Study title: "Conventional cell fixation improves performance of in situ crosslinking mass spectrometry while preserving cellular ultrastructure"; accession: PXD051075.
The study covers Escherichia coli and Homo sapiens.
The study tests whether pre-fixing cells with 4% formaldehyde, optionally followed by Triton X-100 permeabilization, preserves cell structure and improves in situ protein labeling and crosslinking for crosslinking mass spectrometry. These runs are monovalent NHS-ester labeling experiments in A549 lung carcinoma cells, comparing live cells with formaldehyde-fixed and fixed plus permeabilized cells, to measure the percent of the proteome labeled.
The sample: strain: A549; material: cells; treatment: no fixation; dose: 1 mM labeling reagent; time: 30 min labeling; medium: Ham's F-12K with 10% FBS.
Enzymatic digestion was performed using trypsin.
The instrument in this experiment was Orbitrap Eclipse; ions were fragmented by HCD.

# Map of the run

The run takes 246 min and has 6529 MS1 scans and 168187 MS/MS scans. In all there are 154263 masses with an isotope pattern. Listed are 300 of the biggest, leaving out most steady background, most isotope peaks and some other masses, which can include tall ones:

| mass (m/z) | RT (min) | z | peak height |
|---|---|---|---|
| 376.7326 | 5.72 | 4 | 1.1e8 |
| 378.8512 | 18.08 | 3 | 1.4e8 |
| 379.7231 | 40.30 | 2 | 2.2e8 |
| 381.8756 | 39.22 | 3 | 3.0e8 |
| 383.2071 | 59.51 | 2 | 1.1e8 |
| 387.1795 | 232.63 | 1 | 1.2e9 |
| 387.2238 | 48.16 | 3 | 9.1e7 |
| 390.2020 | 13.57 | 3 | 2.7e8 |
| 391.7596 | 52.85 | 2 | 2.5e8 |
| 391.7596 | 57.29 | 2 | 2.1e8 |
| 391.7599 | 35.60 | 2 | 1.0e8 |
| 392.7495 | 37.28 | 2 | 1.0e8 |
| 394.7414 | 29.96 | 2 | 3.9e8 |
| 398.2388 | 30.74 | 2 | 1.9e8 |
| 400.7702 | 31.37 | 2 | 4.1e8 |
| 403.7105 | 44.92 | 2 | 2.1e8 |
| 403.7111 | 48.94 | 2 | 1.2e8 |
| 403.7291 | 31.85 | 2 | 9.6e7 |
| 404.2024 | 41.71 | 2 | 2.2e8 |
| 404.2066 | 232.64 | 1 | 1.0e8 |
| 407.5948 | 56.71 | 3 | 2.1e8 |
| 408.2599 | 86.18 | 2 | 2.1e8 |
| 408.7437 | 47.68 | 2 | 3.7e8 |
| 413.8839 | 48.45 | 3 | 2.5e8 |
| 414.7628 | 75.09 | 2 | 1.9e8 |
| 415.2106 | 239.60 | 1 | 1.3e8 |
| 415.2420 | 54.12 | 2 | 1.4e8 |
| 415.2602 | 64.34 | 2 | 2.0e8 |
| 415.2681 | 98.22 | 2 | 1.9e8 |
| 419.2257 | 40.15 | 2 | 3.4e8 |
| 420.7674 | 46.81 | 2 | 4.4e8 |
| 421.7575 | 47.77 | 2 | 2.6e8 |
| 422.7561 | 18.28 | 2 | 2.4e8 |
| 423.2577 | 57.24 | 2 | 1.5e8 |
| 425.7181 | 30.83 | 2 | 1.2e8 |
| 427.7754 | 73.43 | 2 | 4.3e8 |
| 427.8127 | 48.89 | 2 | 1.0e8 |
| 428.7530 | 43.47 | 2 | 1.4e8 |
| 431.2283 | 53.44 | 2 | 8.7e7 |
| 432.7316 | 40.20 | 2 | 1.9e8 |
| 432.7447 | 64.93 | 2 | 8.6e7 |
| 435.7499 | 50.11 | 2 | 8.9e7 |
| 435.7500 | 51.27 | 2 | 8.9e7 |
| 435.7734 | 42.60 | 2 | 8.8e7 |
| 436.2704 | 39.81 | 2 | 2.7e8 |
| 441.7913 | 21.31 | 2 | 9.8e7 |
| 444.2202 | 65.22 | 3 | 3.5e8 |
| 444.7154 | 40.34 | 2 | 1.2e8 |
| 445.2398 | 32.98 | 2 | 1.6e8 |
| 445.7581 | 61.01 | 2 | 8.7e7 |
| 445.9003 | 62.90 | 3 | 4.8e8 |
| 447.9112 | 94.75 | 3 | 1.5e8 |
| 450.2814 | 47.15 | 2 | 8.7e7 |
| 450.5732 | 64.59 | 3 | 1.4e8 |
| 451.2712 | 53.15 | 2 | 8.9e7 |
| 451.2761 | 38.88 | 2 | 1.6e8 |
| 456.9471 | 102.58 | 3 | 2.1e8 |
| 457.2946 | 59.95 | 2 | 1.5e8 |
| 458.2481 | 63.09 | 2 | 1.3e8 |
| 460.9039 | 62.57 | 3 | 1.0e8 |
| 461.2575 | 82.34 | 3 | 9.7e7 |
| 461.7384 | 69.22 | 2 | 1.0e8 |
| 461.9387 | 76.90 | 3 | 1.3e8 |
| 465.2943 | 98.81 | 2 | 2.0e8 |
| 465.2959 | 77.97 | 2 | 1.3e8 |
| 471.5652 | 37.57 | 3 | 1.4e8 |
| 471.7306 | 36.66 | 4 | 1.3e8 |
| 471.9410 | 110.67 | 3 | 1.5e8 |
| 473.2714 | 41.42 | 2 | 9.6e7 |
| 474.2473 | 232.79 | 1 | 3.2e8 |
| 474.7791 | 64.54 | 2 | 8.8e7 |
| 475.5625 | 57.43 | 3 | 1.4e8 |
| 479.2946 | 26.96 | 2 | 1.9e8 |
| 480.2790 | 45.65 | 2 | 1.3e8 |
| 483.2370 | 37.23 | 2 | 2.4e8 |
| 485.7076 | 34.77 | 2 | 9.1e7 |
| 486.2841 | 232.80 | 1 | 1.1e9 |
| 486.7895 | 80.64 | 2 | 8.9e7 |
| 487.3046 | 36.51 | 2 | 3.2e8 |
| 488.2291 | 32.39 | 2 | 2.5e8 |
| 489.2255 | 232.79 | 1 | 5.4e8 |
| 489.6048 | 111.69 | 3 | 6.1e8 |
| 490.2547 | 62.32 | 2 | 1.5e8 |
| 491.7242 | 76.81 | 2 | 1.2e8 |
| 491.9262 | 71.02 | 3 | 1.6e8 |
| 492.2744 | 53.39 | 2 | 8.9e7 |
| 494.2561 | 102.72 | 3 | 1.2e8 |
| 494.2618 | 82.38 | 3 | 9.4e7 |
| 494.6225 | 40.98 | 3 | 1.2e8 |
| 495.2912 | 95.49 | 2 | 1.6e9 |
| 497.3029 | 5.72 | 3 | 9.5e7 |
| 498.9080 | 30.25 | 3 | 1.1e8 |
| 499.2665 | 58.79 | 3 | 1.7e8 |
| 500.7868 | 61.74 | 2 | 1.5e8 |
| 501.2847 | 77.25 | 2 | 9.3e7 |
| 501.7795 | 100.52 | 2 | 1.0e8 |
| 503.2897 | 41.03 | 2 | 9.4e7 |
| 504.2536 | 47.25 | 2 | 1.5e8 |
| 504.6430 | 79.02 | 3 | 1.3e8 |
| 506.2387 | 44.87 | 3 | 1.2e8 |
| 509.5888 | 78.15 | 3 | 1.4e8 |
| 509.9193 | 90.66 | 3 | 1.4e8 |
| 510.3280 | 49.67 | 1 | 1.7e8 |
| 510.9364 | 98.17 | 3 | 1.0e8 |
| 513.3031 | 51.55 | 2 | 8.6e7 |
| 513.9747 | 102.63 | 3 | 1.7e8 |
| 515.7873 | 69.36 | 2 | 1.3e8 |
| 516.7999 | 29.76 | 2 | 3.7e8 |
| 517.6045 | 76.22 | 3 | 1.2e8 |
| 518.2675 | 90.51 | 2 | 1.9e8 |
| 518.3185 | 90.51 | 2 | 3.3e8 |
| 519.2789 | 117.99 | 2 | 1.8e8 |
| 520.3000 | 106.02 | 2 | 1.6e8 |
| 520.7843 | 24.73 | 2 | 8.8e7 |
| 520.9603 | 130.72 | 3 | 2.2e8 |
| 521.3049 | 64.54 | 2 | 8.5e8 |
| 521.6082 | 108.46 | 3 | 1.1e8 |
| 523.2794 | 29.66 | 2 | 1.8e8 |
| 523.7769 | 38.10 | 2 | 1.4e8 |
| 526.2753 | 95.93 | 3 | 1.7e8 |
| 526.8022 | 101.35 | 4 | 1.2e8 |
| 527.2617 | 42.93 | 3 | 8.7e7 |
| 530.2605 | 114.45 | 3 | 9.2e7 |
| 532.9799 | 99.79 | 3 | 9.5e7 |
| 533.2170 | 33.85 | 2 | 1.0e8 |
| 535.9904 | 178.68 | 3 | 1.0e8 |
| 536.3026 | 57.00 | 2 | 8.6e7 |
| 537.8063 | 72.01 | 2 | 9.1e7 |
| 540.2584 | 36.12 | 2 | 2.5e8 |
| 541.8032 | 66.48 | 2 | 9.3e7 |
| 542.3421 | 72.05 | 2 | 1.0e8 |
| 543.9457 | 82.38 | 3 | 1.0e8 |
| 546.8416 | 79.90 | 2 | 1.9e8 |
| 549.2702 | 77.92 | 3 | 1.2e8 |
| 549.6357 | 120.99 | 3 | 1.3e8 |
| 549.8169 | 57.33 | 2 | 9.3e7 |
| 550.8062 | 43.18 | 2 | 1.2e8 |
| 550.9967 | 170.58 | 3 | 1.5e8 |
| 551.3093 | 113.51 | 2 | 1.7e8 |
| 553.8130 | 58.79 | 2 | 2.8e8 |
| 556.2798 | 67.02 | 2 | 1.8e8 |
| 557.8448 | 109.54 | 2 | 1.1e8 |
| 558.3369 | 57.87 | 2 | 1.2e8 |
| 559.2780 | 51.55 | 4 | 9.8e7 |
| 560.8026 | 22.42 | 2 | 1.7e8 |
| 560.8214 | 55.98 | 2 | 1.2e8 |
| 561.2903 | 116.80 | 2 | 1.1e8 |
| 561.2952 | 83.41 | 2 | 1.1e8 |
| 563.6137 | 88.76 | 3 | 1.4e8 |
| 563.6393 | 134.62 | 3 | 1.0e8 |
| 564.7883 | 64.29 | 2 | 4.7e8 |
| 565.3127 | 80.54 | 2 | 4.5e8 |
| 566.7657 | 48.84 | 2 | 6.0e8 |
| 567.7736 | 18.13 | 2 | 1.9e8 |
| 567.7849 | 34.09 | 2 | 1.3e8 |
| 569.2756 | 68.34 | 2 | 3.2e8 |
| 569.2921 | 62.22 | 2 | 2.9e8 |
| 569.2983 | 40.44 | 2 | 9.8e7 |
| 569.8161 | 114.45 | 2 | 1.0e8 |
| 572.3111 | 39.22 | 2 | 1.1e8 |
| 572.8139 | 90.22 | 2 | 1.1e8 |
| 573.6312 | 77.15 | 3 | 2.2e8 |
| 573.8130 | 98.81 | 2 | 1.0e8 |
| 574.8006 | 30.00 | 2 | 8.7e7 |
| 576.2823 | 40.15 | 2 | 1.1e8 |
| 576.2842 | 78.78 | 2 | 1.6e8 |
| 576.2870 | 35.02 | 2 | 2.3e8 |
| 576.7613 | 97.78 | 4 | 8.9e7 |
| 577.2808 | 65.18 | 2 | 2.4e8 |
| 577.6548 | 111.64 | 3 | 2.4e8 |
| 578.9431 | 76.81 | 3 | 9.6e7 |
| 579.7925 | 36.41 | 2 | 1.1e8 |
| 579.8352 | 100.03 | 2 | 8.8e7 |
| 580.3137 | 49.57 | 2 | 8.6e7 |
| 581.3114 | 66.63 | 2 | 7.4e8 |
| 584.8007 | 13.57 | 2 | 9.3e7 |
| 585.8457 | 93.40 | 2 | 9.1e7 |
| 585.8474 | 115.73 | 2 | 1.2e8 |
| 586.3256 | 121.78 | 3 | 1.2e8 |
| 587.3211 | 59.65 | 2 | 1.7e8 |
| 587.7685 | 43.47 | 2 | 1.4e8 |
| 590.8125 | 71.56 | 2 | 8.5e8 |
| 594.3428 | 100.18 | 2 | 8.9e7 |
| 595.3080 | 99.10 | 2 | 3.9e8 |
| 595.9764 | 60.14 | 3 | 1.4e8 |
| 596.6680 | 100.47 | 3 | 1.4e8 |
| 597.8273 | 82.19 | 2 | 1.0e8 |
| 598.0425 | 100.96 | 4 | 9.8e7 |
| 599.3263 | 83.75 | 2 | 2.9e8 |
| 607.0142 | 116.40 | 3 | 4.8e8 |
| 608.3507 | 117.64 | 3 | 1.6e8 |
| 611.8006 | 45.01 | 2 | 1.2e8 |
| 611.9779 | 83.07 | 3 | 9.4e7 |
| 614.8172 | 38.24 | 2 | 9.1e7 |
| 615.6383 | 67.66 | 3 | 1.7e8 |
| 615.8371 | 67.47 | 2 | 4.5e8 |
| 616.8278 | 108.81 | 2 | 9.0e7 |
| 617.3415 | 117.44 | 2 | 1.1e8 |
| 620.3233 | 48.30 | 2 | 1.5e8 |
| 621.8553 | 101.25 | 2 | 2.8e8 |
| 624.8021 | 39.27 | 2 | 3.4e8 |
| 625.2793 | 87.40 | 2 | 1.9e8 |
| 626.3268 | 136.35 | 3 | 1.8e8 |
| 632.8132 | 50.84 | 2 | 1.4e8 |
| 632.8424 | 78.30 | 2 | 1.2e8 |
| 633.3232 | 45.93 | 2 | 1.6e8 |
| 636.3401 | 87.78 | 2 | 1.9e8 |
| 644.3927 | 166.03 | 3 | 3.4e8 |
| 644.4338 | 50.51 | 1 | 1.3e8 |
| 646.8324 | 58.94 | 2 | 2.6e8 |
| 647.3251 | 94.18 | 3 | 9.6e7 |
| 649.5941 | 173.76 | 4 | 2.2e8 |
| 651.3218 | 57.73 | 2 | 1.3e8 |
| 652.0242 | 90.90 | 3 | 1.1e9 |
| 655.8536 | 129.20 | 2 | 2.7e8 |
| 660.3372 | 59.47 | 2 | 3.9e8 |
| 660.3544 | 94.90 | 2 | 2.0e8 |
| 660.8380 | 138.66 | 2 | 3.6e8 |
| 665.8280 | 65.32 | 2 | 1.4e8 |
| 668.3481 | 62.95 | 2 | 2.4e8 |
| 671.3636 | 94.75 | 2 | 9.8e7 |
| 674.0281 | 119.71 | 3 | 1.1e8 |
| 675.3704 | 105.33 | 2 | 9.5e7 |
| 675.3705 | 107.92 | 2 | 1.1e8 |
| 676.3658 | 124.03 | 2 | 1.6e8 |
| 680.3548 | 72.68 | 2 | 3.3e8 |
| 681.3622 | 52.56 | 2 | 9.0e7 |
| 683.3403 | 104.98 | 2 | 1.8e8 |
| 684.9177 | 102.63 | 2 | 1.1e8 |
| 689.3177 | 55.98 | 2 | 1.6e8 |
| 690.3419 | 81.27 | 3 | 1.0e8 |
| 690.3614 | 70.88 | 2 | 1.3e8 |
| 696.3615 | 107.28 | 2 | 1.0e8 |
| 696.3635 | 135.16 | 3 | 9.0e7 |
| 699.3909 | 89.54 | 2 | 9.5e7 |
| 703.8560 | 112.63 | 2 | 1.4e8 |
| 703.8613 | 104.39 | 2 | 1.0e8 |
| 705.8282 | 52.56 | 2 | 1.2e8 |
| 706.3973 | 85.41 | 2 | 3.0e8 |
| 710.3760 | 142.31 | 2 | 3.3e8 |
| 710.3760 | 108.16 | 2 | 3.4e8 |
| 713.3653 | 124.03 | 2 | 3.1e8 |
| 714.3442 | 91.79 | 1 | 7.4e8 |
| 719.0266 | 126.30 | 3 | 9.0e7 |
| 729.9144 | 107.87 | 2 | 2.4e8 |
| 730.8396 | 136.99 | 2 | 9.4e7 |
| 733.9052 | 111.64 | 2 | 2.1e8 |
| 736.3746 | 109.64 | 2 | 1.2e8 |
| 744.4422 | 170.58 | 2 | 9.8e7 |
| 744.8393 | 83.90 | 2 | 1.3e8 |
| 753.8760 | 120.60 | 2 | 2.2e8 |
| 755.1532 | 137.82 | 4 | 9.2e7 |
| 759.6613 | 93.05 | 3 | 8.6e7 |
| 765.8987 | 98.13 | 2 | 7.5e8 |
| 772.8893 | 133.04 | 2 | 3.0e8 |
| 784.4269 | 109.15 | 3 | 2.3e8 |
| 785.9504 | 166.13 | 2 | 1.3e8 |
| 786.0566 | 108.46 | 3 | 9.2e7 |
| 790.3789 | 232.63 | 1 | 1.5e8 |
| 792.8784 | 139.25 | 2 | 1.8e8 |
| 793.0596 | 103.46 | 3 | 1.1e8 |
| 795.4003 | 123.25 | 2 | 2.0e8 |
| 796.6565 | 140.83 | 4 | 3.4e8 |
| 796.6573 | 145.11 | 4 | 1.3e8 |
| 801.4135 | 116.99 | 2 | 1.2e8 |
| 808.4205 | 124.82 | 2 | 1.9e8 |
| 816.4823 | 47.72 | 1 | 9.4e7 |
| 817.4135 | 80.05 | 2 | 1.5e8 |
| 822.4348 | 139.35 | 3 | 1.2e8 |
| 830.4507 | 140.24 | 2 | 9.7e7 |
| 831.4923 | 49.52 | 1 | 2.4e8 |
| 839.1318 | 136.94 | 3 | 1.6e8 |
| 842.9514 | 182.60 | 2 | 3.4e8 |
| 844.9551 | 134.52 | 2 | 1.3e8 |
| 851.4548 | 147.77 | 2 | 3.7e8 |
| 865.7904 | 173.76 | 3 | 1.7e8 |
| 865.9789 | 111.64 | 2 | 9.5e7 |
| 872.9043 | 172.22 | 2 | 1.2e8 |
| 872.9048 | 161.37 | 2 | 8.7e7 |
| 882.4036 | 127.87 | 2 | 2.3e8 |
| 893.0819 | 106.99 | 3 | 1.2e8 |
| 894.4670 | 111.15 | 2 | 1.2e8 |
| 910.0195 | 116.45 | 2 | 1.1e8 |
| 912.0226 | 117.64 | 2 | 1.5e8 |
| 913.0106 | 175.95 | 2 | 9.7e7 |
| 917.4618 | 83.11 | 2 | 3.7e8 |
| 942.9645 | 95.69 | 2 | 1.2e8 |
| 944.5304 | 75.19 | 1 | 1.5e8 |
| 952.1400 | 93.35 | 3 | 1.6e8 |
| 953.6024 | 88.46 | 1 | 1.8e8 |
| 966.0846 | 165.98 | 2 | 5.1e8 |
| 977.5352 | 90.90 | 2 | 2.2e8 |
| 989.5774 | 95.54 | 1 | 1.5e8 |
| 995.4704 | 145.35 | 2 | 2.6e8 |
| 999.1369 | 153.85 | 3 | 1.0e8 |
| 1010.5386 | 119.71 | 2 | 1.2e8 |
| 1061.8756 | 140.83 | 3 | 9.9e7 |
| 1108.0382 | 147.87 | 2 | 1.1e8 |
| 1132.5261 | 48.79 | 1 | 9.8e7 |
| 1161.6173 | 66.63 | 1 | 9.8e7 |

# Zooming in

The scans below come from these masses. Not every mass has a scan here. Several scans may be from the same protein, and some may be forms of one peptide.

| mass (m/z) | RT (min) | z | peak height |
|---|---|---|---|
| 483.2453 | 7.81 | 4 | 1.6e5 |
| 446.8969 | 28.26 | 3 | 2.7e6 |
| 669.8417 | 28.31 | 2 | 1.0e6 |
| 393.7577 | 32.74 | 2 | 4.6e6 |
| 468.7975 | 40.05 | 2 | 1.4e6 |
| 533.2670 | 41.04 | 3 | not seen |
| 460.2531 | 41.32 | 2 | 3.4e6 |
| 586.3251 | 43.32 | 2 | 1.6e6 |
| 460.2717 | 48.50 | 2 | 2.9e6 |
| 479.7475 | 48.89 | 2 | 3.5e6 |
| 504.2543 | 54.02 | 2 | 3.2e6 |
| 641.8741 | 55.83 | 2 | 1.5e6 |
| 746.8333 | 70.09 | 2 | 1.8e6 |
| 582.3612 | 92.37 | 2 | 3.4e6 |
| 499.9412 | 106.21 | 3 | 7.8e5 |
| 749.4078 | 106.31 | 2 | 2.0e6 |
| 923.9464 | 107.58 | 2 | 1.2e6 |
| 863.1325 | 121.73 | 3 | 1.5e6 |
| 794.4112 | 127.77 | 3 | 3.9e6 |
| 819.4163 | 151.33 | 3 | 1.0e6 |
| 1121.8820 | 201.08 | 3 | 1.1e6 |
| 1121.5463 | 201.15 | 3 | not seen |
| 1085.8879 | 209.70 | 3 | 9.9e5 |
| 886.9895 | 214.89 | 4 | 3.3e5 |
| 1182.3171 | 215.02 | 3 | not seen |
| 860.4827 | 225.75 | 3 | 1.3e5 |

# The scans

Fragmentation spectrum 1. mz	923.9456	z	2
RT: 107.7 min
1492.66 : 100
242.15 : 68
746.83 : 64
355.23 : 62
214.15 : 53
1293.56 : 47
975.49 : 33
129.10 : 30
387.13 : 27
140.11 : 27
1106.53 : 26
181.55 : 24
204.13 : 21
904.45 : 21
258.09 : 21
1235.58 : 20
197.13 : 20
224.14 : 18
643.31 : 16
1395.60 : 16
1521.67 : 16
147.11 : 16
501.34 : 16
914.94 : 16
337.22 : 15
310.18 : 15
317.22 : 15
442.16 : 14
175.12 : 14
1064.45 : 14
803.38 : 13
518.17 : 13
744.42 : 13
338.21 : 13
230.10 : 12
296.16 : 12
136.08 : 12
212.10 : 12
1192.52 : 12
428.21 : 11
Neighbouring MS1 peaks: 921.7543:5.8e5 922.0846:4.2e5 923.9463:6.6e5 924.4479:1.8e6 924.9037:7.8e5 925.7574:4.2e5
Annotated peaks:
m/z 147.11: y1 +K
m/z 204.13: y2 +G
m/z 317.22: y3 +L
m/z 501.34: y4 +K[Propionyl]
m/z 744.42: y6 +NE
m/z 904.45: y7 +C[Carbamidomethyl]
m/z 975.49: y8 +A
m/z 1106.53: y9 +M
m/z 1235.58: y10 +E
m/z 1395.60: y11 +C[Carbamidomethyl]
m/z 1492.66: y12 +P
m/z 746.83: y12 2+
m/z 803.38: y13 2+ +L
m/z 242.15: b2 +QL
m/z 355.23: b3 +L
m/z 129.10: y1-H2O
m/z 224.14: b2-H2O
m/z 337.22: b3-H2O
m/z 338.21: b3-NH3
m/z 214.15: a2
m/z 914.94: parent-H2O 2+
m/z 230.10: PC[Carbamidomethyl]-CO internal
m/z 258.09: PC[Carbamidomethyl] internal
m/z 387.13: PC[Carbamidomethyl]E internal
m/z 428.21: NEK[Propionyl] internal
m/z 518.17: PC[Carbamidomethyl]EM internal
Proposed peptide: QLLPC[Carbamidomethyl]EMAC[Carbamidomethyl]NEK[Propionyl]LGK, good
From: N-acetylneuraminate-9-phosphate synthase (NANS, Q9NR45)

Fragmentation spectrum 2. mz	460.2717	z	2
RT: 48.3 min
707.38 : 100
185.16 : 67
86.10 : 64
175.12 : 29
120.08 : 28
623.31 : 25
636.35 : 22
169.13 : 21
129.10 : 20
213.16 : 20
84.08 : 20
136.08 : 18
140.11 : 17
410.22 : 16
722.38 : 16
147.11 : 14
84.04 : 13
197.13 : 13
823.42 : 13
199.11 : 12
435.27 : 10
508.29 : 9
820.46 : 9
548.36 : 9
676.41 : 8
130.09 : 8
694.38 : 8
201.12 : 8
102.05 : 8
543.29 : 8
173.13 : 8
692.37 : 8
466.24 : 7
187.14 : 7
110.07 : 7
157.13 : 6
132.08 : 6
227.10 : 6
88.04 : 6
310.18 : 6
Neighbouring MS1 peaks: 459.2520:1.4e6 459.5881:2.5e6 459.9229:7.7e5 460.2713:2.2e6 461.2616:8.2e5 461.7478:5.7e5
Annotated peaks:
m/z 175.12: y1 +R
m/z 466.24: y3 +YQ
m/z 636.35: y5 +GL
m/z 707.38: y6 +A
m/z 213.16: b2 +VI
m/z 185.16: a2
m/z 84.04: imm Q-NH3
m/z 86.10: imm L/I
m/z 136.08: imm Y
Proposed peptide: VIAGLYQR, firm
From: DNA-dependent protein kinase catalytic subunit (PRKDC, P78527)

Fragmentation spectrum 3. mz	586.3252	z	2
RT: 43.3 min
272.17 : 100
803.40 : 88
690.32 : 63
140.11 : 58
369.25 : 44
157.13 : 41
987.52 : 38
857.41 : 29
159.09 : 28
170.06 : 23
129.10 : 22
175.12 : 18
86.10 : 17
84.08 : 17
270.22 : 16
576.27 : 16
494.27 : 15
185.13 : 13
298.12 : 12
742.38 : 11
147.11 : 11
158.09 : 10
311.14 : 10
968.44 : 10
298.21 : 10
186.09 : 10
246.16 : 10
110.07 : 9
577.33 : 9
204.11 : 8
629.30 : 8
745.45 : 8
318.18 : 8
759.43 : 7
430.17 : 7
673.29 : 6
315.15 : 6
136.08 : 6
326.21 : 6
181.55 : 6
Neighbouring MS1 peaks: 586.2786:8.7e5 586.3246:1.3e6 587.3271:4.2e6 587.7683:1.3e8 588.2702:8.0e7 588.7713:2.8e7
Annotated peaks:
m/z 175.12: y1 +R
m/z 246.16: y2 +A
m/z 576.27: y5 +SNE
m/z 690.32: y6 +N
m/z 803.40: y7 +L
m/z 987.52: y8 +K[Propionyl]
m/z 494.27: y8 2+
m/z 185.13: b2 +AL
m/z 369.25: b3 +K[Propionyl]
m/z 158.09: y1-NH3
m/z 673.29: y6-NH3
m/z 157.13: a2
m/z 270.22: LK[Propionyl]-CO internal
m/z 298.21: LK[Propionyl] internal
m/z 86.10: imm L/I
Proposed peptide: ALK[Propionyl]LNSNEAR, good
From: DNA-dependent protein kinase catalytic subunit (PRKDC, P78527)

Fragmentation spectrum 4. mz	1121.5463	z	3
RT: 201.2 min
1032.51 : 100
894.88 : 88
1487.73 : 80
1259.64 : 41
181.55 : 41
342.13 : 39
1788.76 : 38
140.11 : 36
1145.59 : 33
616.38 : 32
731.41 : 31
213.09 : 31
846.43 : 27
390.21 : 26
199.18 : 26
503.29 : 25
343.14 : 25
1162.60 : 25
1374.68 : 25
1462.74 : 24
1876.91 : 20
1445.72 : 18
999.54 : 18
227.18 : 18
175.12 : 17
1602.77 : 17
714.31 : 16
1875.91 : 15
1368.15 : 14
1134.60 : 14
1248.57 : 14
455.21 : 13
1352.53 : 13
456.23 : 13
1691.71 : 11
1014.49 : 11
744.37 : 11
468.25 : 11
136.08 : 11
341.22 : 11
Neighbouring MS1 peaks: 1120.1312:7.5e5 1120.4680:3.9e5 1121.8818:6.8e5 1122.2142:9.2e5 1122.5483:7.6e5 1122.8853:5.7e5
Annotated peaks:
m/z 175.12: y1 +R
m/z 390.21: y3 +TN
m/z 503.29: y4 +I
m/z 616.38: y5 +I
m/z 731.41: y6 +D
m/z 846.43: y7 +D
m/z 1032.51: y8 +W
m/z 1145.59: y9 +I
m/z 1487.73: y12 +PMN
m/z 744.37: y12 2+
m/z 1602.77: y13 +D
m/z 1368.15: y22 2+
m/z 227.18: b2 +LL
m/z 341.22: b3 +N
m/z 999.54: b8
m/z 1162.60: b9 +Y
m/z 1374.68: b11 +PD
m/z 1445.72: b12 +A
m/z 1875.91: b15 +K[Propionyl]MD
m/z 199.18: a2
m/z 1134.60: a9
m/z 213.09: PD internal
m/z 343.14: PMN internal
m/z 456.23: PMNI internal
m/z 468.25: PDAK[Propionyl] internal
m/z 714.31: PDAK[Propionyl]MD internal
m/z 136.08: imm Y
m/z 1876.91: b15 isotope
Proposed peptide: LLNTWTNRYPDAK[Propionyl]MDPMNIWDDIITNR, good
From: DNA-dependent protein kinase catalytic subunit (PRKDC, P78527)

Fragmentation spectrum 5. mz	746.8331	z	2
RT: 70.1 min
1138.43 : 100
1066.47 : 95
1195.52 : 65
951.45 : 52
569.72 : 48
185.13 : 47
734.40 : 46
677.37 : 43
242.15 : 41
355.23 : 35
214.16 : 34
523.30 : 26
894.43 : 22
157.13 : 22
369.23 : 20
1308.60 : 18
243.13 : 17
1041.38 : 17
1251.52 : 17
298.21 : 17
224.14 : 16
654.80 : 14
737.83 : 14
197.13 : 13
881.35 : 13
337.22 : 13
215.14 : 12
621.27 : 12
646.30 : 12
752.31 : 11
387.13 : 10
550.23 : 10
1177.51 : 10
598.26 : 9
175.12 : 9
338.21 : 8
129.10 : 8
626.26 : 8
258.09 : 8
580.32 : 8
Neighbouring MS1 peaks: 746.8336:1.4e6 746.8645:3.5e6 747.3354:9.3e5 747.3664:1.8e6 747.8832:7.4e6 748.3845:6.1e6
Relative to scan 1, the neutral mass is about 354.23 Da lighter. The peaks in common include that scan's b2 and b3. Moved by the same mass: scan 1's y7 to 550.23 (y4 here), y8 to 621.27 (y5 here), y9 to 752.31 (y6 here), y10 to 881.35 (y7 here), y11 to 1041.38 (y8 here).
Annotated peaks:
m/z 550.23: y4
m/z 621.27: y5 +A
m/z 752.31: y6 +M
m/z 881.35: y7 +E
m/z 1041.38: y8 +C[Carbamidomethyl]
m/z 1138.43: y9 +P
m/z 569.72: y9 2+
m/z 1251.52: y10 +L
m/z 626.26: y10 2+
m/z 242.15: b2 +QL
m/z 355.23: b3 +L
m/z 129.10: y1-H2O
m/z 224.14: b2-H2O
m/z 337.22: b3-H2O
m/z 338.21: b3-NH3
m/z 214.16: a2
m/z 737.83: parent-H2O 2+
m/z 387.13: PC[Carbamidomethyl]E internal
Proposed peptide: QLLPC[Carbamidomethyl]EMAC[Carbamidomethyl]NEK, firm
From: N-acetylneuraminate-9-phosphate synthase (NANS, Q9NR45)
Probable co-eluting peptide: LALEDGC[Carbamidomethyl]GPGPGPPR [z=2] - y1 175.12, b2 185.13, b3 298.21, y3 369.23, y5 523.30, y6 580.32, y7 677.37, y8 734.40, y9 894.43, y10 951.45, y11 1066.47, y12 1195.52, y13 1308.60

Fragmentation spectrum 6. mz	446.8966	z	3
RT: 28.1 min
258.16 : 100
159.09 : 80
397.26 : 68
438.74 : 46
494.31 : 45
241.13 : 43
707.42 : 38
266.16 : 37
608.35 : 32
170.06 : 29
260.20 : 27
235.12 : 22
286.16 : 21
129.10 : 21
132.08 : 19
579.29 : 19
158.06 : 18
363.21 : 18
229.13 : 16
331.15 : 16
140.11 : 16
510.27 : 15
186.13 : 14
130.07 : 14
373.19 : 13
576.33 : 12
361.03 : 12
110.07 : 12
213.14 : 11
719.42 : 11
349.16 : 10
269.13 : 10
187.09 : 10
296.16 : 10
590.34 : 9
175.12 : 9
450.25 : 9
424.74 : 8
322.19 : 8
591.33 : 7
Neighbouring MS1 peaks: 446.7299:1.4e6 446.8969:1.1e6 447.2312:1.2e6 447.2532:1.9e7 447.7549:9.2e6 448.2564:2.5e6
Annotated peaks:
m/z 175.12: y1 +R
m/z 322.19: y2 +F
m/z 510.27: y4 +TS
m/z 591.33: y5-H2O
m/z 296.16: y5-H2O 2+
Proposed peptide: GANRTETVTSFR, good
From: DNA-dependent protein kinase catalytic subunit (PRKDC, P78527)
Probable co-eluting peptide: WVNPHKL [z=2] - y2 260.20, b2 286.16, y3 397.26, y4 494.31, y5 608.35, y6 707.42

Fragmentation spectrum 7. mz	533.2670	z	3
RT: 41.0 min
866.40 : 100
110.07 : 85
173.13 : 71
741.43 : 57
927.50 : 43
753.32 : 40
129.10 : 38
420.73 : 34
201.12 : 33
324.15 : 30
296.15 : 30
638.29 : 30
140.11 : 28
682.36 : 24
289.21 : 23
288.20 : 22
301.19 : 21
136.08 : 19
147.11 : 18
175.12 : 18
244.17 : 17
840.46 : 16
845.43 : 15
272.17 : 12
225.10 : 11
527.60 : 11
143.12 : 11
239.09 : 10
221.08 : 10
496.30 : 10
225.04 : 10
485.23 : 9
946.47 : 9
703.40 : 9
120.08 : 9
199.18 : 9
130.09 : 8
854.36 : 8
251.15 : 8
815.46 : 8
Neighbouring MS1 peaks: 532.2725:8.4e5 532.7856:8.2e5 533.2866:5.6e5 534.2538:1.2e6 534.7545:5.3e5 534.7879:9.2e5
Annotated peaks:
m/z 175.12: y1 +R
m/z 496.30: y3 +HK[Propionyl]
m/z 682.36: y5 +GE
m/z 845.43: y6 +Y
m/z 946.47: y7 +T
m/z 225.10: b2 +HS
m/z 110.07: imm H
m/z 136.08: imm Y
Proposed peptide: HSWGK[Propionyl]TYGEHK[Propionyl]R, fair
From: N-acetylneuraminate-9-phosphate synthase (NANS, Q9NR45), if the peptide is right

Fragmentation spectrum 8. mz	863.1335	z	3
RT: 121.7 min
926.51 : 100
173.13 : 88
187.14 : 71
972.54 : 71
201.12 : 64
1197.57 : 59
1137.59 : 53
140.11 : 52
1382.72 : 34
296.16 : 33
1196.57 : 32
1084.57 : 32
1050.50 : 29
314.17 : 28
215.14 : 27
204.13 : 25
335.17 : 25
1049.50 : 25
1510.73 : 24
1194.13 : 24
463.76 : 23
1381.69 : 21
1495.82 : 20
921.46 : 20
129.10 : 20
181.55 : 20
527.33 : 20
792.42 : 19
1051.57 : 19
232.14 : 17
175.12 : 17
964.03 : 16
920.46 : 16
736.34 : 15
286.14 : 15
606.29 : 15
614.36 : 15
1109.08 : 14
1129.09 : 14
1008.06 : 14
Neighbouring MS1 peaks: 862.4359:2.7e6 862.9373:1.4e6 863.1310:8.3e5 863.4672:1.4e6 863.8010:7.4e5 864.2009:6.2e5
Annotated peaks:
m/z 175.12: y1 +R
m/z 232.14: y2 +G
m/z 527.33: y5 +PVV
m/z 614.36: y6 +S
m/z 926.51: y9 +PSQ
m/z 463.76: y9 2+
m/z 1084.57: y11 +GT
m/z 1495.82: y14 +LNK[Propionyl]
m/z 972.54: y18 2+
m/z 1008.06: y19 2+ +A
m/z 1051.57: y20 2+ +S
m/z 1109.08: y21 2+ +D
m/z 1137.59: y22 2+ +G
m/z 1194.13: y23 2+ +L
m/z 201.12: b2 +SL
m/z 1129.09: b22 2+
m/z 964.03: y18-NH3 2+
m/z 173.13: a2
m/z 187.14: TL-CO internal
m/z 215.14: TL internal
m/z 286.14: LGD internal
Proposed peptide: SLLGDSAPTLHLNK[Propionyl]GTPSQSPVVGR, good
From: Arf-GAP domain and FG repeat-containing protein 1 (AGFG1, P52594)

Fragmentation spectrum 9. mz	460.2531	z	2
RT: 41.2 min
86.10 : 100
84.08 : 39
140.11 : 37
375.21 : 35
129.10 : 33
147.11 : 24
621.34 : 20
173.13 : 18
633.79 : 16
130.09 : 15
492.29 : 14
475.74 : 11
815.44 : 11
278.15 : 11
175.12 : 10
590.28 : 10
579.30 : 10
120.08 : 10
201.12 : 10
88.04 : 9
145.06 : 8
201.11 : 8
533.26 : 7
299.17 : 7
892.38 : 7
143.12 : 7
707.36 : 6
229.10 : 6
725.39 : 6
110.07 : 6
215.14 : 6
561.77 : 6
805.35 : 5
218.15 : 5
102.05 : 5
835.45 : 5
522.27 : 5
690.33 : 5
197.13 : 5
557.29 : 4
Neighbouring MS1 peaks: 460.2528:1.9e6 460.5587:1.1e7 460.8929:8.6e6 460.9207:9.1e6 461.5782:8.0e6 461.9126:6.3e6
Annotated peaks:
m/z 175.12: y1 +R
m/z 492.29: y4 +FVA
m/z 621.34: y5 +E
m/z 299.17: b2 +NK[Propionyl]
m/z 102.05: imm E
m/z 120.08: imm F
Proposed peptide: NK[Propionyl]EFVAR, tentative
From: DNA-dependent protein kinase catalytic subunit (PRKDC, P78527), if the peptide is right

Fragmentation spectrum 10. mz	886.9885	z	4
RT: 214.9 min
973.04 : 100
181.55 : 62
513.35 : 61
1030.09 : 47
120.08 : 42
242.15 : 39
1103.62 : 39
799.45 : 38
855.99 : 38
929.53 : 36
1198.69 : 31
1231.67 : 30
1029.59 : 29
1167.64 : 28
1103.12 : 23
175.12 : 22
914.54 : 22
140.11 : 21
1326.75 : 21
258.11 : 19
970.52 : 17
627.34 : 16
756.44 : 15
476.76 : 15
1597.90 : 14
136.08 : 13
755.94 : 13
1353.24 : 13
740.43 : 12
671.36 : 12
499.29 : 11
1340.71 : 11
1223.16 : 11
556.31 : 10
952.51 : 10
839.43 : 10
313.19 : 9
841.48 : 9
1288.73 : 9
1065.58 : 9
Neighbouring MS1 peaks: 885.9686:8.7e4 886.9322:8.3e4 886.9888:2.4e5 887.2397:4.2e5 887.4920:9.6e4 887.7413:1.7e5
Annotated peaks:
m/z 175.12: y1 +R
m/z 513.35: y4 +PLK
m/z 914.54: y8
m/z 1198.69: y11 +GNL
m/z 1326.75: y12 +Q
m/z 755.94: y13 2+ +K[Propionyl]
m/z 1597.90: y14 +S
m/z 799.45: y14 2+
m/z 855.99: y15 2+ +I
m/z 929.53: y16 2+ +F
m/z 973.04: y17 2+ +S
m/z 1029.59: y18 2+ +I
m/z 1103.12: y19 2+ +F
m/z 1167.64: y20 2+ +E
m/z 1231.67: y21 2+ +Q
m/z 242.15: b2 +LQ
m/z 556.31: b5 +SVQ
m/z 627.34: b6 +A
m/z 740.43: b7 +L
m/z 841.48: b8 +T
m/z 970.52: b9 +E
m/z 1340.71: b12 +IQE
m/z 1223.16: y21-NH3 2+
m/z 952.51: b9-H2O
m/z 258.11: QE internal
m/z 313.19: K[Propionyl]Q internal
m/z 120.08: imm F
m/z 756.44: y13 2+ isotope
m/z 1030.09: y18 2+ isotope
m/z 1103.62: y19 2+ isotope
Proposed peptide: LQSVQALTEIQEFISFISK[Propionyl]QGNLSSQVPLKR, good
From: DNA-dependent protein kinase catalytic subunit (PRKDC, P78527)

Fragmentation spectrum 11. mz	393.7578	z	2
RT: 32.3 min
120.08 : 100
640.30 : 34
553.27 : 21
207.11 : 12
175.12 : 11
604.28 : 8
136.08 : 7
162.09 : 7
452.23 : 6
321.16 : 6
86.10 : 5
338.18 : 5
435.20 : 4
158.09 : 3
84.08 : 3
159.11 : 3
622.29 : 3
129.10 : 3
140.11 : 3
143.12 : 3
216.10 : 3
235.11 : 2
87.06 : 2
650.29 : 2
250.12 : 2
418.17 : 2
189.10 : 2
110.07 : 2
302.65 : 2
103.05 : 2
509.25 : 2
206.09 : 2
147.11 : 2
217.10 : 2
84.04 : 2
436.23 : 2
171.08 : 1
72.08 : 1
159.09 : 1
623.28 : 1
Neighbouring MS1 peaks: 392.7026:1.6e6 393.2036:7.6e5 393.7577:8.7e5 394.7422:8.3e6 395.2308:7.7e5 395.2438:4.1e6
Annotated peaks: -
Proposed peptide: unidentified

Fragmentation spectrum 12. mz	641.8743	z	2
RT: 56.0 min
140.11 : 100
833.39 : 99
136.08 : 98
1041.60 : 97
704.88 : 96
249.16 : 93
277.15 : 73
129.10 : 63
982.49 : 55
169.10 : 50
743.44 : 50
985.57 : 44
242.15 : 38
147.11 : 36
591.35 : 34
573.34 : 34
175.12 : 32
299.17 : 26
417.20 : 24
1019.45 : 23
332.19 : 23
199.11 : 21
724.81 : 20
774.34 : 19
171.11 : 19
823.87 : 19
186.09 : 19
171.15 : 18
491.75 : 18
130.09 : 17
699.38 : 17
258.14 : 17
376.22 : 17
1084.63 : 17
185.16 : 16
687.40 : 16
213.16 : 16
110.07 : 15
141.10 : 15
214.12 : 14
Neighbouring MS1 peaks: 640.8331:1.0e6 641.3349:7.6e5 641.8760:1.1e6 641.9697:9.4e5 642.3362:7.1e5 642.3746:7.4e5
Annotated peaks:
m/z 147.11: y1 +K
m/z 687.40: y5
m/z 985.57: y7 +NK[Propionyl]
m/z 1084.63: y8 +V
m/z 591.35: y9 2+ +P
m/z 199.11: b2 +TP
m/z 129.10: y1-H2O
m/z 130.09: y1-NH3
m/z 258.14: y2-H2O
m/z 171.11: a2
Proposed peptide: TPVNK[Propionyl]K[Propionyl]NIEK, tentative
From: DNA-dependent protein kinase catalytic subunit (PRKDC, P78527), if the peptide is right

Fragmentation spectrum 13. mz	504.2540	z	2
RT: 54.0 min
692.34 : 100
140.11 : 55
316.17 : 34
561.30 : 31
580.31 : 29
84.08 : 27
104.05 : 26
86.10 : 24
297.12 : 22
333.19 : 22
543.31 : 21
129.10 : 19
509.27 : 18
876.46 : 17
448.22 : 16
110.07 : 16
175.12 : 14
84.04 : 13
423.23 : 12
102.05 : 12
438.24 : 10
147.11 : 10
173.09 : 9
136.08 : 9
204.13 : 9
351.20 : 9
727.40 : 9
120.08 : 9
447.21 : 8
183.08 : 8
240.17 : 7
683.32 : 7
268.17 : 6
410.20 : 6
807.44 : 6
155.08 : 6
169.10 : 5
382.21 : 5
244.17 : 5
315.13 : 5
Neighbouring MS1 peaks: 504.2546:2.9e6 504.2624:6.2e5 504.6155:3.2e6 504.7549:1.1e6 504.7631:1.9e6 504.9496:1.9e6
Annotated peaks:
m/z 175.12: y1 +R
m/z 333.19: y3 +SA
m/z 448.22: y4 +D
m/z 561.30: y5 +I
m/z 692.34: y6 +M
m/z 876.46: y7 +K[Propionyl]
m/z 316.17: b2 +MK[Propionyl]
m/z 447.21: b3 +M
m/z 86.10: imm L/I
m/z 104.05: imm M
Proposed peptide: MK[Propionyl]MIDSAR, good
From: DNA-dependent protein kinase catalytic subunit (PRKDC, P78527)

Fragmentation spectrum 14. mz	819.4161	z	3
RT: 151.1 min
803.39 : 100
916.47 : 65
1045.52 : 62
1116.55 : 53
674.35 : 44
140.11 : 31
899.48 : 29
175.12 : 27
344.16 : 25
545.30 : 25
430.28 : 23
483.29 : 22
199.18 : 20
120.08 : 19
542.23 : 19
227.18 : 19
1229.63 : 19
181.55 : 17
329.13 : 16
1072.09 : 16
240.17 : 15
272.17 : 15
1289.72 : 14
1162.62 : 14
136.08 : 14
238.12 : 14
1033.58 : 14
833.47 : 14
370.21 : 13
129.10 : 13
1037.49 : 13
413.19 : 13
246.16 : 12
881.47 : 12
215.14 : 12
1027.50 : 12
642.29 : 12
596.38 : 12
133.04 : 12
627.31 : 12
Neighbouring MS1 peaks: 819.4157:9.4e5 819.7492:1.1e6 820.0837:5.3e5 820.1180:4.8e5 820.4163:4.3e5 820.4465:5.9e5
Annotated peaks:
m/z 175.12: y1 +R
m/z 246.16: y2 +A
m/z 430.28: y3 +K[Propionyl]
m/z 545.30: y4 +D
m/z 674.35: y5 +E
m/z 803.39: y6 +E
m/z 916.47: y7 +I
m/z 1045.52: y8 +E
m/z 1116.55: y9 +A
m/z 1229.63: y10 +L
m/z 227.18: b2 +II
m/z 483.29: b5 +ANA
m/z 596.38: b6 +L
m/z 899.48: b9 +SSE
m/z 1027.50: y8-H2O
m/z 881.47: b9-H2O
m/z 199.18: a2
m/z 329.13: PAC[Carbamidomethyl] internal
m/z 370.21: IANA internal
m/z 642.29: PAC[Carbamidomethyl]LAE internal
m/z 133.04: imm C(cam)
Proposed peptide: IIANALSSEPAC[Carbamidomethyl]LAEIEEDK[Propionyl]AR, good
From: DNA-dependent protein kinase catalytic subunit (PRKDC, P78527)

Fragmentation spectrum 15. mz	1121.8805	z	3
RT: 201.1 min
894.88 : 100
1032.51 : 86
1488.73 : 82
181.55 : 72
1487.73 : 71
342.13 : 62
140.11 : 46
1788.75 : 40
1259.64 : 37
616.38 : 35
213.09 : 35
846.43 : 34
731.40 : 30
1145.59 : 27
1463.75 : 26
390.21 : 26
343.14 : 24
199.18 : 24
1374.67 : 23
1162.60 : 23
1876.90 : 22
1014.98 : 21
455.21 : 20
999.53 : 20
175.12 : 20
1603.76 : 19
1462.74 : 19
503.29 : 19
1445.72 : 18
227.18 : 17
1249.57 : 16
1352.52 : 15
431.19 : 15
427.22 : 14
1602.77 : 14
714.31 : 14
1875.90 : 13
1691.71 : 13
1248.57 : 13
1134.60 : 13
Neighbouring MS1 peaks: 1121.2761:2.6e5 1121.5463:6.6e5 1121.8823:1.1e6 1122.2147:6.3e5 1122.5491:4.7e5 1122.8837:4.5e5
Against scan 4, this peptide measures about 1.00 Da heavier. The peaks in common include that scan's y3, y4, y5, y6, y7, y8, y9 and y12. Moved by the same mass: scan 4's b15 to 1876.90.
Annotated peaks:
m/z 175.12: y1 +R
m/z 390.21: y3 +TN
m/z 503.29: y4 +I
m/z 616.38: y5 +I
m/z 731.40: y6 +D
m/z 846.43: y7 +D
m/z 1032.51: y8 +W
m/z 1145.59: y9 +I
m/z 1487.73: y12 +PMN
m/z 227.18: b2 +LL
m/z 999.53: b8
m/z 1162.60: b9 +Y
m/z 1374.67: b11 +PD
m/z 1445.72: b12 +A
m/z 1876.90: b15 +K[Carbamidomethyl]MD
m/z 199.18: a2
m/z 1134.60: a9
m/z 213.09: PD internal
m/z 343.14: PMN internal
m/z 1488.73: y12 isotope
Proposed peptide: LLNTWTNRYPDAK[Carbamidomethyl]MDPMNIWDDIITNR, fair; alternatively LLNTWTNRYPDAKM[Carbamidomethyl]DPMNIWDDIITNR, speculative
The doubt is over which residue is modified.
From: DNA-dependent protein kinase catalytic subunit (PRKDC, P78527), if the peptide is right

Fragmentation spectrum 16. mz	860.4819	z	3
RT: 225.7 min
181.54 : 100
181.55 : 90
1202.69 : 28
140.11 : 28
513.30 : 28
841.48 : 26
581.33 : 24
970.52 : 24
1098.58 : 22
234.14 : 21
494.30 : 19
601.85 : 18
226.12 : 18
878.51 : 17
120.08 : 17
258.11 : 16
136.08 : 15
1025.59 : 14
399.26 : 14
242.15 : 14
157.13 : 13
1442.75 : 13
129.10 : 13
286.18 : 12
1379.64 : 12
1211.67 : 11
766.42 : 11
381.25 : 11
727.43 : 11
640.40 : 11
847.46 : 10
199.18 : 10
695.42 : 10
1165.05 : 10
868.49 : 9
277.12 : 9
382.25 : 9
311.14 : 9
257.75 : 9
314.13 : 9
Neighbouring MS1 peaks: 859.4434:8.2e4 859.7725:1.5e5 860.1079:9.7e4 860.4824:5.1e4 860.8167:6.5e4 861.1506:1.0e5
Annotated peaks:
m/z 234.14: y2 +SK
m/z 494.30: y4 +FI
m/z 581.33: y5 +S
m/z 841.48: y7 +FI
m/z 970.52: y8 +E
m/z 1098.58: y9 +Q
m/z 1211.67: y10 +I
m/z 399.26: b3 +LTK[Propionyl]
m/z 640.40: b5 +LQ
m/z 727.43: b6 +S
m/z 1025.59: b9 +VQA
m/z 513.30: b9 2+
m/z 129.10: y1-H2O
m/z 381.25: b3-H2O
m/z 286.18: ALT internal
m/z 120.08: imm F
Proposed peptide: LTK[Propionyl]LQSVQALTEIQEFISFISK, good
From: DNA-dependent protein kinase catalytic subunit (PRKDC, P78527)

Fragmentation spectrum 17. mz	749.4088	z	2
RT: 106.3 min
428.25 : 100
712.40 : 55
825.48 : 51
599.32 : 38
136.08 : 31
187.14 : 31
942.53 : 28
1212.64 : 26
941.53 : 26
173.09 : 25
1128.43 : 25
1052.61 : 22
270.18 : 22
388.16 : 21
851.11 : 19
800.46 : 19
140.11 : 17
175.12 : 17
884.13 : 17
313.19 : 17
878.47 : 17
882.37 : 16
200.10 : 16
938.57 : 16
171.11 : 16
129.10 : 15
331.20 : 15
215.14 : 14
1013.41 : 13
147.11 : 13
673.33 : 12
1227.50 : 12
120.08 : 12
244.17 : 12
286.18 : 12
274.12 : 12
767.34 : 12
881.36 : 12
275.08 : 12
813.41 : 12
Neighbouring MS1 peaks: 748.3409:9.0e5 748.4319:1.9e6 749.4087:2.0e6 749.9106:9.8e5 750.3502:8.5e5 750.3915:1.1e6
Annotated peaks:
m/z 147.11: y1 +K
m/z 331.20: y3 +PS
m/z 428.25: y4 +P
m/z 599.32: y6 +GN
m/z 712.40: y7 +L
m/z 825.48: y8 +I
m/z 938.57: y9 +L
m/z 1052.61: y10 +N
m/z 1212.64: y11 +C[Carbamidomethyl]
m/z 173.09: b2 +TA
m/z 286.18: b3 +I
m/z 673.33: b6 +C[Carbamidomethyl]NL
m/z 129.10: y1-H2O
m/z 313.19: y3-H2O
m/z 171.11: LG internal
m/z 274.12: IC[Carbamidomethyl] internal
m/z 275.08: C[Carbamidomethyl]N internal
m/z 388.16: IC[Carbamidomethyl]N internal
Proposed peptide: TAIC[Carbamidomethyl]NLILGNPPSK, firm
From: RNA-binding protein PNO1 (PNO1, Q9NRX1)

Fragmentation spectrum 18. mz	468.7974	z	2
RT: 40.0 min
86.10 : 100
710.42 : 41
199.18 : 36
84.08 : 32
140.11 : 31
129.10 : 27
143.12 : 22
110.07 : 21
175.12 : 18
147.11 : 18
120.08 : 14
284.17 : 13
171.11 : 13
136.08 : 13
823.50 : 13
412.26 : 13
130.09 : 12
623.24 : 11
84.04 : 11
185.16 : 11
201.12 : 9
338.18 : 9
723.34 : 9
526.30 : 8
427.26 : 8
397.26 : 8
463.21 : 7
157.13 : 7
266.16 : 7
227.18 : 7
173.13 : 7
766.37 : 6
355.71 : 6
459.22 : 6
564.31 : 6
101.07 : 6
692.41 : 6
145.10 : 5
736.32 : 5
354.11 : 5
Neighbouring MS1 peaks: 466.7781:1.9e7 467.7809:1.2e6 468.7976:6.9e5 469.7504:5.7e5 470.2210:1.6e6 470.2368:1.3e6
Annotated peaks:
m/z 147.11: y1 +K
m/z 284.17: y2 +H
m/z 397.26: y3 +L
m/z 526.30: y4 +E
m/z 710.42: y5 +K[Propionyl]
m/z 355.71: y5 2+
m/z 823.50: y6 +L
m/z 412.26: y6 2+
m/z 227.18: b2 +LL
m/z 129.10: y1-H2O
m/z 130.09: y1-NH3
m/z 266.16: y2-H2O
m/z 692.41: y5-H2O
m/z 199.18: a2
m/z 427.26: LK[Propionyl]E internal
m/z 564.31: K[Propionyl]ELH internal
m/z 84.04: imm E-H2O
m/z 84.08: imm K-NH3
m/z 86.10: imm L/I
m/z 110.07: imm H
Proposed peptide: LLK[Propionyl]ELHK, good
From: DNA-dependent protein kinase catalytic subunit (PRKDC, P78527)

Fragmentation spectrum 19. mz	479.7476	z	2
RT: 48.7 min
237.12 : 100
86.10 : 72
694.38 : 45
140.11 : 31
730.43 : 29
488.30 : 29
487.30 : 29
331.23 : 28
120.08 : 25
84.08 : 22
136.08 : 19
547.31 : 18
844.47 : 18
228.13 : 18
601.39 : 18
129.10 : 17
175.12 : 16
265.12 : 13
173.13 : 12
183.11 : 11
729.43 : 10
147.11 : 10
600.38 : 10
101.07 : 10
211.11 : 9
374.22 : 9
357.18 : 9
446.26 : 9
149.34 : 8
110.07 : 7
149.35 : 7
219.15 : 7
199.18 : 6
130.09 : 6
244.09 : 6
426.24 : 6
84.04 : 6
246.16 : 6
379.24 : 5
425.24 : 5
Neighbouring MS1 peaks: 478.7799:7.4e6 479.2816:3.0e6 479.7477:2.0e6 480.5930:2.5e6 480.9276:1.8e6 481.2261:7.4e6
Annotated peaks:
m/z 147.11: y1 +K
m/z 446.26: y4 +VAE
m/z 547.31: y5 +T
m/z 694.38: y6 +F
m/z 265.12: b2 +TY
m/z 129.10: y1-H2O
m/z 130.09: y1-NH3
m/z 237.12: a2
m/z 84.04: imm E-H2O
m/z 84.08: imm K-NH3
m/z 120.08: imm F
m/z 136.08: imm Y
Proposed peptide: TYFTVAEK, firm
From: Cilia- and flagella-associated protein 44 (CFAP44, Q96MT7)
Probable co-eluting peptide: LNEILQAR [z=2] - y1 175.12, b2 228.13, y2 246.16, b3 357.18, y3 374.22, y4 487.30, y5 600.38, y6 729.43

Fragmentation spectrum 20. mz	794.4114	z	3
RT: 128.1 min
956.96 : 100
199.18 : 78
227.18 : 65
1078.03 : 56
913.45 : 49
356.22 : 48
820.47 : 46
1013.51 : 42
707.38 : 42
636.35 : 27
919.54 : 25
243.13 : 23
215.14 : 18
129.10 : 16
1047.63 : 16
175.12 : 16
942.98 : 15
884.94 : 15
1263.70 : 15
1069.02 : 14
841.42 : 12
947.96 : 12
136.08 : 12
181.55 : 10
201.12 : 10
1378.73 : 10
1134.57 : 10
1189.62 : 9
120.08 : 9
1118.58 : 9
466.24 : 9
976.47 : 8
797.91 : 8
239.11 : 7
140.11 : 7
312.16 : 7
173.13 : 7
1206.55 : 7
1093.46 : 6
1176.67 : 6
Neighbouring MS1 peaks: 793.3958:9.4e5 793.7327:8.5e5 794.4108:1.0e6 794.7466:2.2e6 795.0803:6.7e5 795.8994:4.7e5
Against scan 2, the neutral mass is about 1461.68 Da heavier. The peaks in common include scan 2's y1, y3, y5 and y6.
Annotated peaks:
m/z 175.12: y1 +R
m/z 466.24: y3 +YQ
m/z 636.35: y5 +GL
m/z 707.38: y6 +A
m/z 820.47: y7 +I
m/z 919.54: y8 +V
m/z 1047.63: y9 +K
m/z 1176.67: y10 +E
m/z 1263.70: y11 +S
m/z 1378.73: y12 +D
m/z 797.91: y14 2+ +SE
m/z 841.42: y15 2+ +S
m/z 884.94: y16 2+ +S
m/z 913.45: y17 2+ +G
m/z 956.96: y18 2+ +S
m/z 1013.51: y19 2+ +L
m/z 1078.03: y20 2+ +E
m/z 1134.57: y21 2+ +L
m/z 227.18: b2 +IL
m/z 356.22: b3 +E
m/z 947.96: y18-H2O 2+
m/z 1069.02: y20-H2O 2+
m/z 199.18: a2
m/z 173.13: LS-CO internal
m/z 201.12: LS internal
m/z 215.14: LE-CO internal
m/z 243.13: LE internal
m/z 136.08: imm Y
Proposed peptide: ILELSGSSSEDSEKVIAGLYQR, firm
From: DNA-dependent protein kinase catalytic subunit (PRKDC, P78527)

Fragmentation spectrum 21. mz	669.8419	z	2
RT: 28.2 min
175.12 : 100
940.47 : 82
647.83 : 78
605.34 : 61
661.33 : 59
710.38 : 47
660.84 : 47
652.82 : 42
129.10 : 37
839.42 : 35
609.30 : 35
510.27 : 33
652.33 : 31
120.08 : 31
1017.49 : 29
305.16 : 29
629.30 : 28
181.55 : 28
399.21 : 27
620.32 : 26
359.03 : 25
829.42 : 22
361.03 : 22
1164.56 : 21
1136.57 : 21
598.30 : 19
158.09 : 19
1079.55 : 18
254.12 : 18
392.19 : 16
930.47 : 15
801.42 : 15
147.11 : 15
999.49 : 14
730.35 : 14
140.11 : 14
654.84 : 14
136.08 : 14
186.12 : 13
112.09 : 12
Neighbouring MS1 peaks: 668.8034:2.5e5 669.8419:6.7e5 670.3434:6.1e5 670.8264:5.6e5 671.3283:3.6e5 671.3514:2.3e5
Annotated peaks:
m/z 175.12: y1 +R
m/z 510.27: y4 +TSF
m/z 710.38: y6 +TV
m/z 839.42: y7 +E
m/z 940.47: y8 +T
m/z 399.21: b4
m/z 629.30: b6 +TE
m/z 730.35: b7 +T
m/z 829.42: b8 +V
m/z 930.47: b9 +T
m/z 1017.49: b10 +S
m/z 1164.56: b11 +F
m/z 158.09: y1-NH3
m/z 305.16: y2-NH3
m/z 392.19: y3-NH3
m/z 1079.55: y9-NH3
m/z 999.49: b10-H2O
m/z 801.42: a8
m/z 1136.57: a11
m/z 660.84: parent-H2O 2+
m/z 661.33: parent-NH3 2+
m/z 112.09: imm R-NH3
m/z 120.08: imm F
Proposed peptide: GANRTETVTSFR, firm
From: DNA-dependent protein kinase catalytic subunit (PRKDC, P78527)

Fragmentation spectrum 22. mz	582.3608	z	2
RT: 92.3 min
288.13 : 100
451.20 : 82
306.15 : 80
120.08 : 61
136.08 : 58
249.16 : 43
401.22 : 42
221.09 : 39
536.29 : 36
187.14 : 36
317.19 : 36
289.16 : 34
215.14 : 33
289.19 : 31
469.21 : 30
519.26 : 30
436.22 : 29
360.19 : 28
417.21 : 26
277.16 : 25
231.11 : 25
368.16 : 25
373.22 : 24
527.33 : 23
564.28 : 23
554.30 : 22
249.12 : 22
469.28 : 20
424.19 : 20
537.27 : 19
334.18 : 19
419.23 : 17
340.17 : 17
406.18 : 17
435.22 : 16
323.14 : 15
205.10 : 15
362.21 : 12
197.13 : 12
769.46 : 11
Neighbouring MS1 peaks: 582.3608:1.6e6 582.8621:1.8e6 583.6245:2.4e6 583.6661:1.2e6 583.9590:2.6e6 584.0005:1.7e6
Annotated peaks:
m/z 527.33: y4
m/z 769.46: y6 +EL
m/z 469.28: y8 2+ +PA
Proposed peptide: LLPAELPAK[Propionyl]R, tentative
From: DNA-dependent protein kinase catalytic subunit (PRKDC, P78527), if the peptide is right

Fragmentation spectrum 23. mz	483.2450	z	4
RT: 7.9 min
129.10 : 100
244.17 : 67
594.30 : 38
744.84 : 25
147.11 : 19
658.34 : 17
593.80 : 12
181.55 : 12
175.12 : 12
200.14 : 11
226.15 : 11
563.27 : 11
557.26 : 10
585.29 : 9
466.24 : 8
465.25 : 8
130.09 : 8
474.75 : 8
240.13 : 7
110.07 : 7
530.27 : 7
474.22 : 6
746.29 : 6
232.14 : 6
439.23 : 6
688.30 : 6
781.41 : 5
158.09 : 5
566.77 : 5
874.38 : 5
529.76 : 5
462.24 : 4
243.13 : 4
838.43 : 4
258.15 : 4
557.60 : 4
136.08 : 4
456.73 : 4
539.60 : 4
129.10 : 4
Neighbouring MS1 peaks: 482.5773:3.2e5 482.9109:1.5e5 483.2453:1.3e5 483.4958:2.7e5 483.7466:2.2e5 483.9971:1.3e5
Annotated peaks: -
Proposed peptide: unidentified

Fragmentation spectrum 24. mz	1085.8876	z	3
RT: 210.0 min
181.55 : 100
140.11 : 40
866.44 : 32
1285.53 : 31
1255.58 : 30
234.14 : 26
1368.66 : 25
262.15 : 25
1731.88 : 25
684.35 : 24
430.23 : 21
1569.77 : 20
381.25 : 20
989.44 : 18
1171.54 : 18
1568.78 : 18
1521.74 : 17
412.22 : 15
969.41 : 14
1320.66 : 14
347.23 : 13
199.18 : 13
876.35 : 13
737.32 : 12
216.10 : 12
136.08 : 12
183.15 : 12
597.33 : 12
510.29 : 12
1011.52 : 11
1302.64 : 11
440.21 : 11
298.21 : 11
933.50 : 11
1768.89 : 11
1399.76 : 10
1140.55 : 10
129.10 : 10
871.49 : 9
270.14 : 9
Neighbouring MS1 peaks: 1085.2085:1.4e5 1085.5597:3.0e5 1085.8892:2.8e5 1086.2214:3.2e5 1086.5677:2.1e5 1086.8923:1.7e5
Annotated peaks:
m/z 234.14: y2 +SK
m/z 347.23: y3 +L
m/z 510.29: y4 +Y
m/z 597.33: y5 +S
m/z 684.35: y6 +S
m/z 1011.52: y9 +NNV
m/z 1140.55: y10 +E
m/z 1255.58: y11 +D
m/z 1368.66: y12 +L
m/z 1568.78: y14 +SL
m/z 1768.89: y16 +TV
m/z 216.10: b2 +SQ
m/z 876.35: b8
m/z 989.44: b9 +L
m/z 1302.64: b12 +TVL
m/z 129.10: y1-H2O
m/z 1171.54: b11-H2O
m/z 1320.66: b24-H2O 2+
m/z 298.21: LK[Propionyl] internal
m/z 136.08: imm Y
m/z 1569.77: y14 isotope
Proposed peptide: SQGC[Carbamidomethyl]SEQVLTVLK[Propionyl]TVSLLDENNVSSYLSK with an M+1 precursor, good
From: DNA-dependent protein kinase catalytic subunit (PRKDC, P78527)

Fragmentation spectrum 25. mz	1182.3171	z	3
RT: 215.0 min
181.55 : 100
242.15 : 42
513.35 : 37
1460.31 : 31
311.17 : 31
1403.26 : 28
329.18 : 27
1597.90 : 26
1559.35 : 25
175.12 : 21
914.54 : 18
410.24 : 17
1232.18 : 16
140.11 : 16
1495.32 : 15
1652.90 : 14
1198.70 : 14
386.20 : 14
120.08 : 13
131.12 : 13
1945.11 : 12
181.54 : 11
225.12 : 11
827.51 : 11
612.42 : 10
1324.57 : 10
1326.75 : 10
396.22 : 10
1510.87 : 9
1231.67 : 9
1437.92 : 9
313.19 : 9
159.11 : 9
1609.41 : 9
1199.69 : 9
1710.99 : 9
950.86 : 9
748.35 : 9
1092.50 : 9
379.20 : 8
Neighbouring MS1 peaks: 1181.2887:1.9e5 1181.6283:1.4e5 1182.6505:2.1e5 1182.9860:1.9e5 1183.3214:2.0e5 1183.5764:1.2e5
The same neutral mass as scan 10, at another charge and at about the same time. Recurring here: that scan's b2, y1, y4, y8, y11, y12, y14 and y21 2+.
Annotated peaks:
m/z 175.12: y1 +R
m/z 513.35: y4 +PLK
m/z 612.42: y5 +V
m/z 827.51: y7 +SQ
m/z 914.54: y8 +S
m/z 1198.70: y11 +GNL
m/z 1326.75: y12 +Q
m/z 1510.87: y13 +K[Propionyl]
m/z 1597.90: y14 +S
m/z 1710.99: y15 +I
m/z 1945.11: y17 +SF
m/z 1231.67: y21 2+
m/z 1495.32: y26 2+
m/z 1559.35: y27 2+ +Q
m/z 242.15: b2 +LQ
m/z 329.18: b3 +S
m/z 225.12: b2-NH3
m/z 311.17: b3-H2O
m/z 410.24: b4-H2O
m/z 313.19: K[Propionyl]Q internal
m/z 386.20: SVQA internal
m/z 120.08: imm F
m/z 1232.18: y21 2+ isotope
Proposed peptide: LQSVQALTEIQEFISFISK[Propionyl]QGNLSSQVPLKR, good
From: DNA-dependent protein kinase catalytic subunit (PRKDC, P78527)

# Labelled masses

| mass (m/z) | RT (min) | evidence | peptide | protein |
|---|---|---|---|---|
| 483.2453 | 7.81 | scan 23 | no label | - |
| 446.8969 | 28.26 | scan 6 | GANRTETVTSFR | PRKDC |
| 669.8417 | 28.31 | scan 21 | GANRTETVTSFR | PRKDC |
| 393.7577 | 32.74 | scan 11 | no label | - |
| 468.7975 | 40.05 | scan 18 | LLK[Propionyl]ELHK | PRKDC |
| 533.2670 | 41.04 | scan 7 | HSWGK[Propionyl]TYGEHK[Propionyl]R (uncertain) | NANS, if the peptide is right |
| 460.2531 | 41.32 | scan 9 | NK[Propionyl]EFVAR (only a guess) | PRKDC, if the peptide is right |
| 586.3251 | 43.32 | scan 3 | ALK[Propionyl]LNSNEAR | PRKDC |
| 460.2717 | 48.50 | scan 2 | VIAGLYQR | PRKDC |
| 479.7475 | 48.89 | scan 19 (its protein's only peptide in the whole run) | TYFTVAEK | CFAP44 (rests on one peptide) |
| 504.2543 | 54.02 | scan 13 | MK[Propionyl]MIDSAR | PRKDC |
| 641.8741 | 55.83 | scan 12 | TPVNK[Propionyl]K[Propionyl]NIEK (only a guess) | PRKDC, if the peptide is right |
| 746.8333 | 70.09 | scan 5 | QLLPC[Carbamidomethyl]EMAC[Carbamidomethyl]NEK | NANS |
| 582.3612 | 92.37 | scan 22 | LLPAELPAK[Propionyl]R (only a guess) | PRKDC, if the peptide is right |
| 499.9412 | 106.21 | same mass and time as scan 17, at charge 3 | TAIC[Carbamidomethyl]NLILGNPPSK | PNO1 |
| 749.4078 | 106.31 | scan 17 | TAIC[Carbamidomethyl]NLILGNPPSK | PNO1 |
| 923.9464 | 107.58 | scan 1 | QLLPC[Carbamidomethyl]EMAC[Carbamidomethyl]NEK[Propionyl]LGK | NANS |
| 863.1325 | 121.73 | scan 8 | SLLGDSAPTLHLNK[Propionyl]GTPSQSPVVGR | AGFG1 |
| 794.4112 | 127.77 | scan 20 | ILELSGSSSEDSEKVIAGLYQR | PRKDC |
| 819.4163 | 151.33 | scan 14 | IIANALSSEPAC[Carbamidomethyl]LAEIEEDK[Propionyl]AR | PRKDC |
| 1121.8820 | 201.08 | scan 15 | LLNTWTNRYPDAK[Carbamidomethyl]MDPMNIWDDIITNR (uncertain) | PRKDC, if the peptide is right |
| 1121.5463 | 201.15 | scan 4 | LLNTWTNRYPDAK[Propionyl]MDPMNIWDDIITNR | PRKDC |
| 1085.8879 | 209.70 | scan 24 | SQGC[Carbamidomethyl]SEQVLTVLK[Propionyl]TVSLLDENNVSSYLSK with an M+1 precursor | PRKDC |
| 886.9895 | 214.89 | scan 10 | LQSVQALTEIQEFISFISK[Propionyl]QGNLSSQVPLKR | PRKDC |
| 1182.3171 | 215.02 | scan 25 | LQSVQALTEIQEFISFISK[Propionyl]QGNLSSQVPLKR | PRKDC |
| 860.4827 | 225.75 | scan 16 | LTK[Propionyl]LQSVQALTEIQEFISFISK | PRKDC |

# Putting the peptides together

- Scans 1 and 5: 2 peptides of N-acetylneuraminate-9-phosphate synthase (NANS, Q9NR45). These scans cover residues 279-293 of its 359 residues. Scan 7 may belong here too.
- Scans 2, 3, 4, 6, 10, 13, 14, 16, 18, 20, 21, 24 and 25: 11 peptides of DNA-dependent protein kinase catalytic subunit (PRKDC, P78527). These scans cover residues 3126-3186, 3240-3247, 3258-3264, 3290-3318, 3336-3357, 3359-3380, 3453-3462 and 3861-3872 of its 4128 residues. Scans 9, 12, 15 and 22 may belong here too.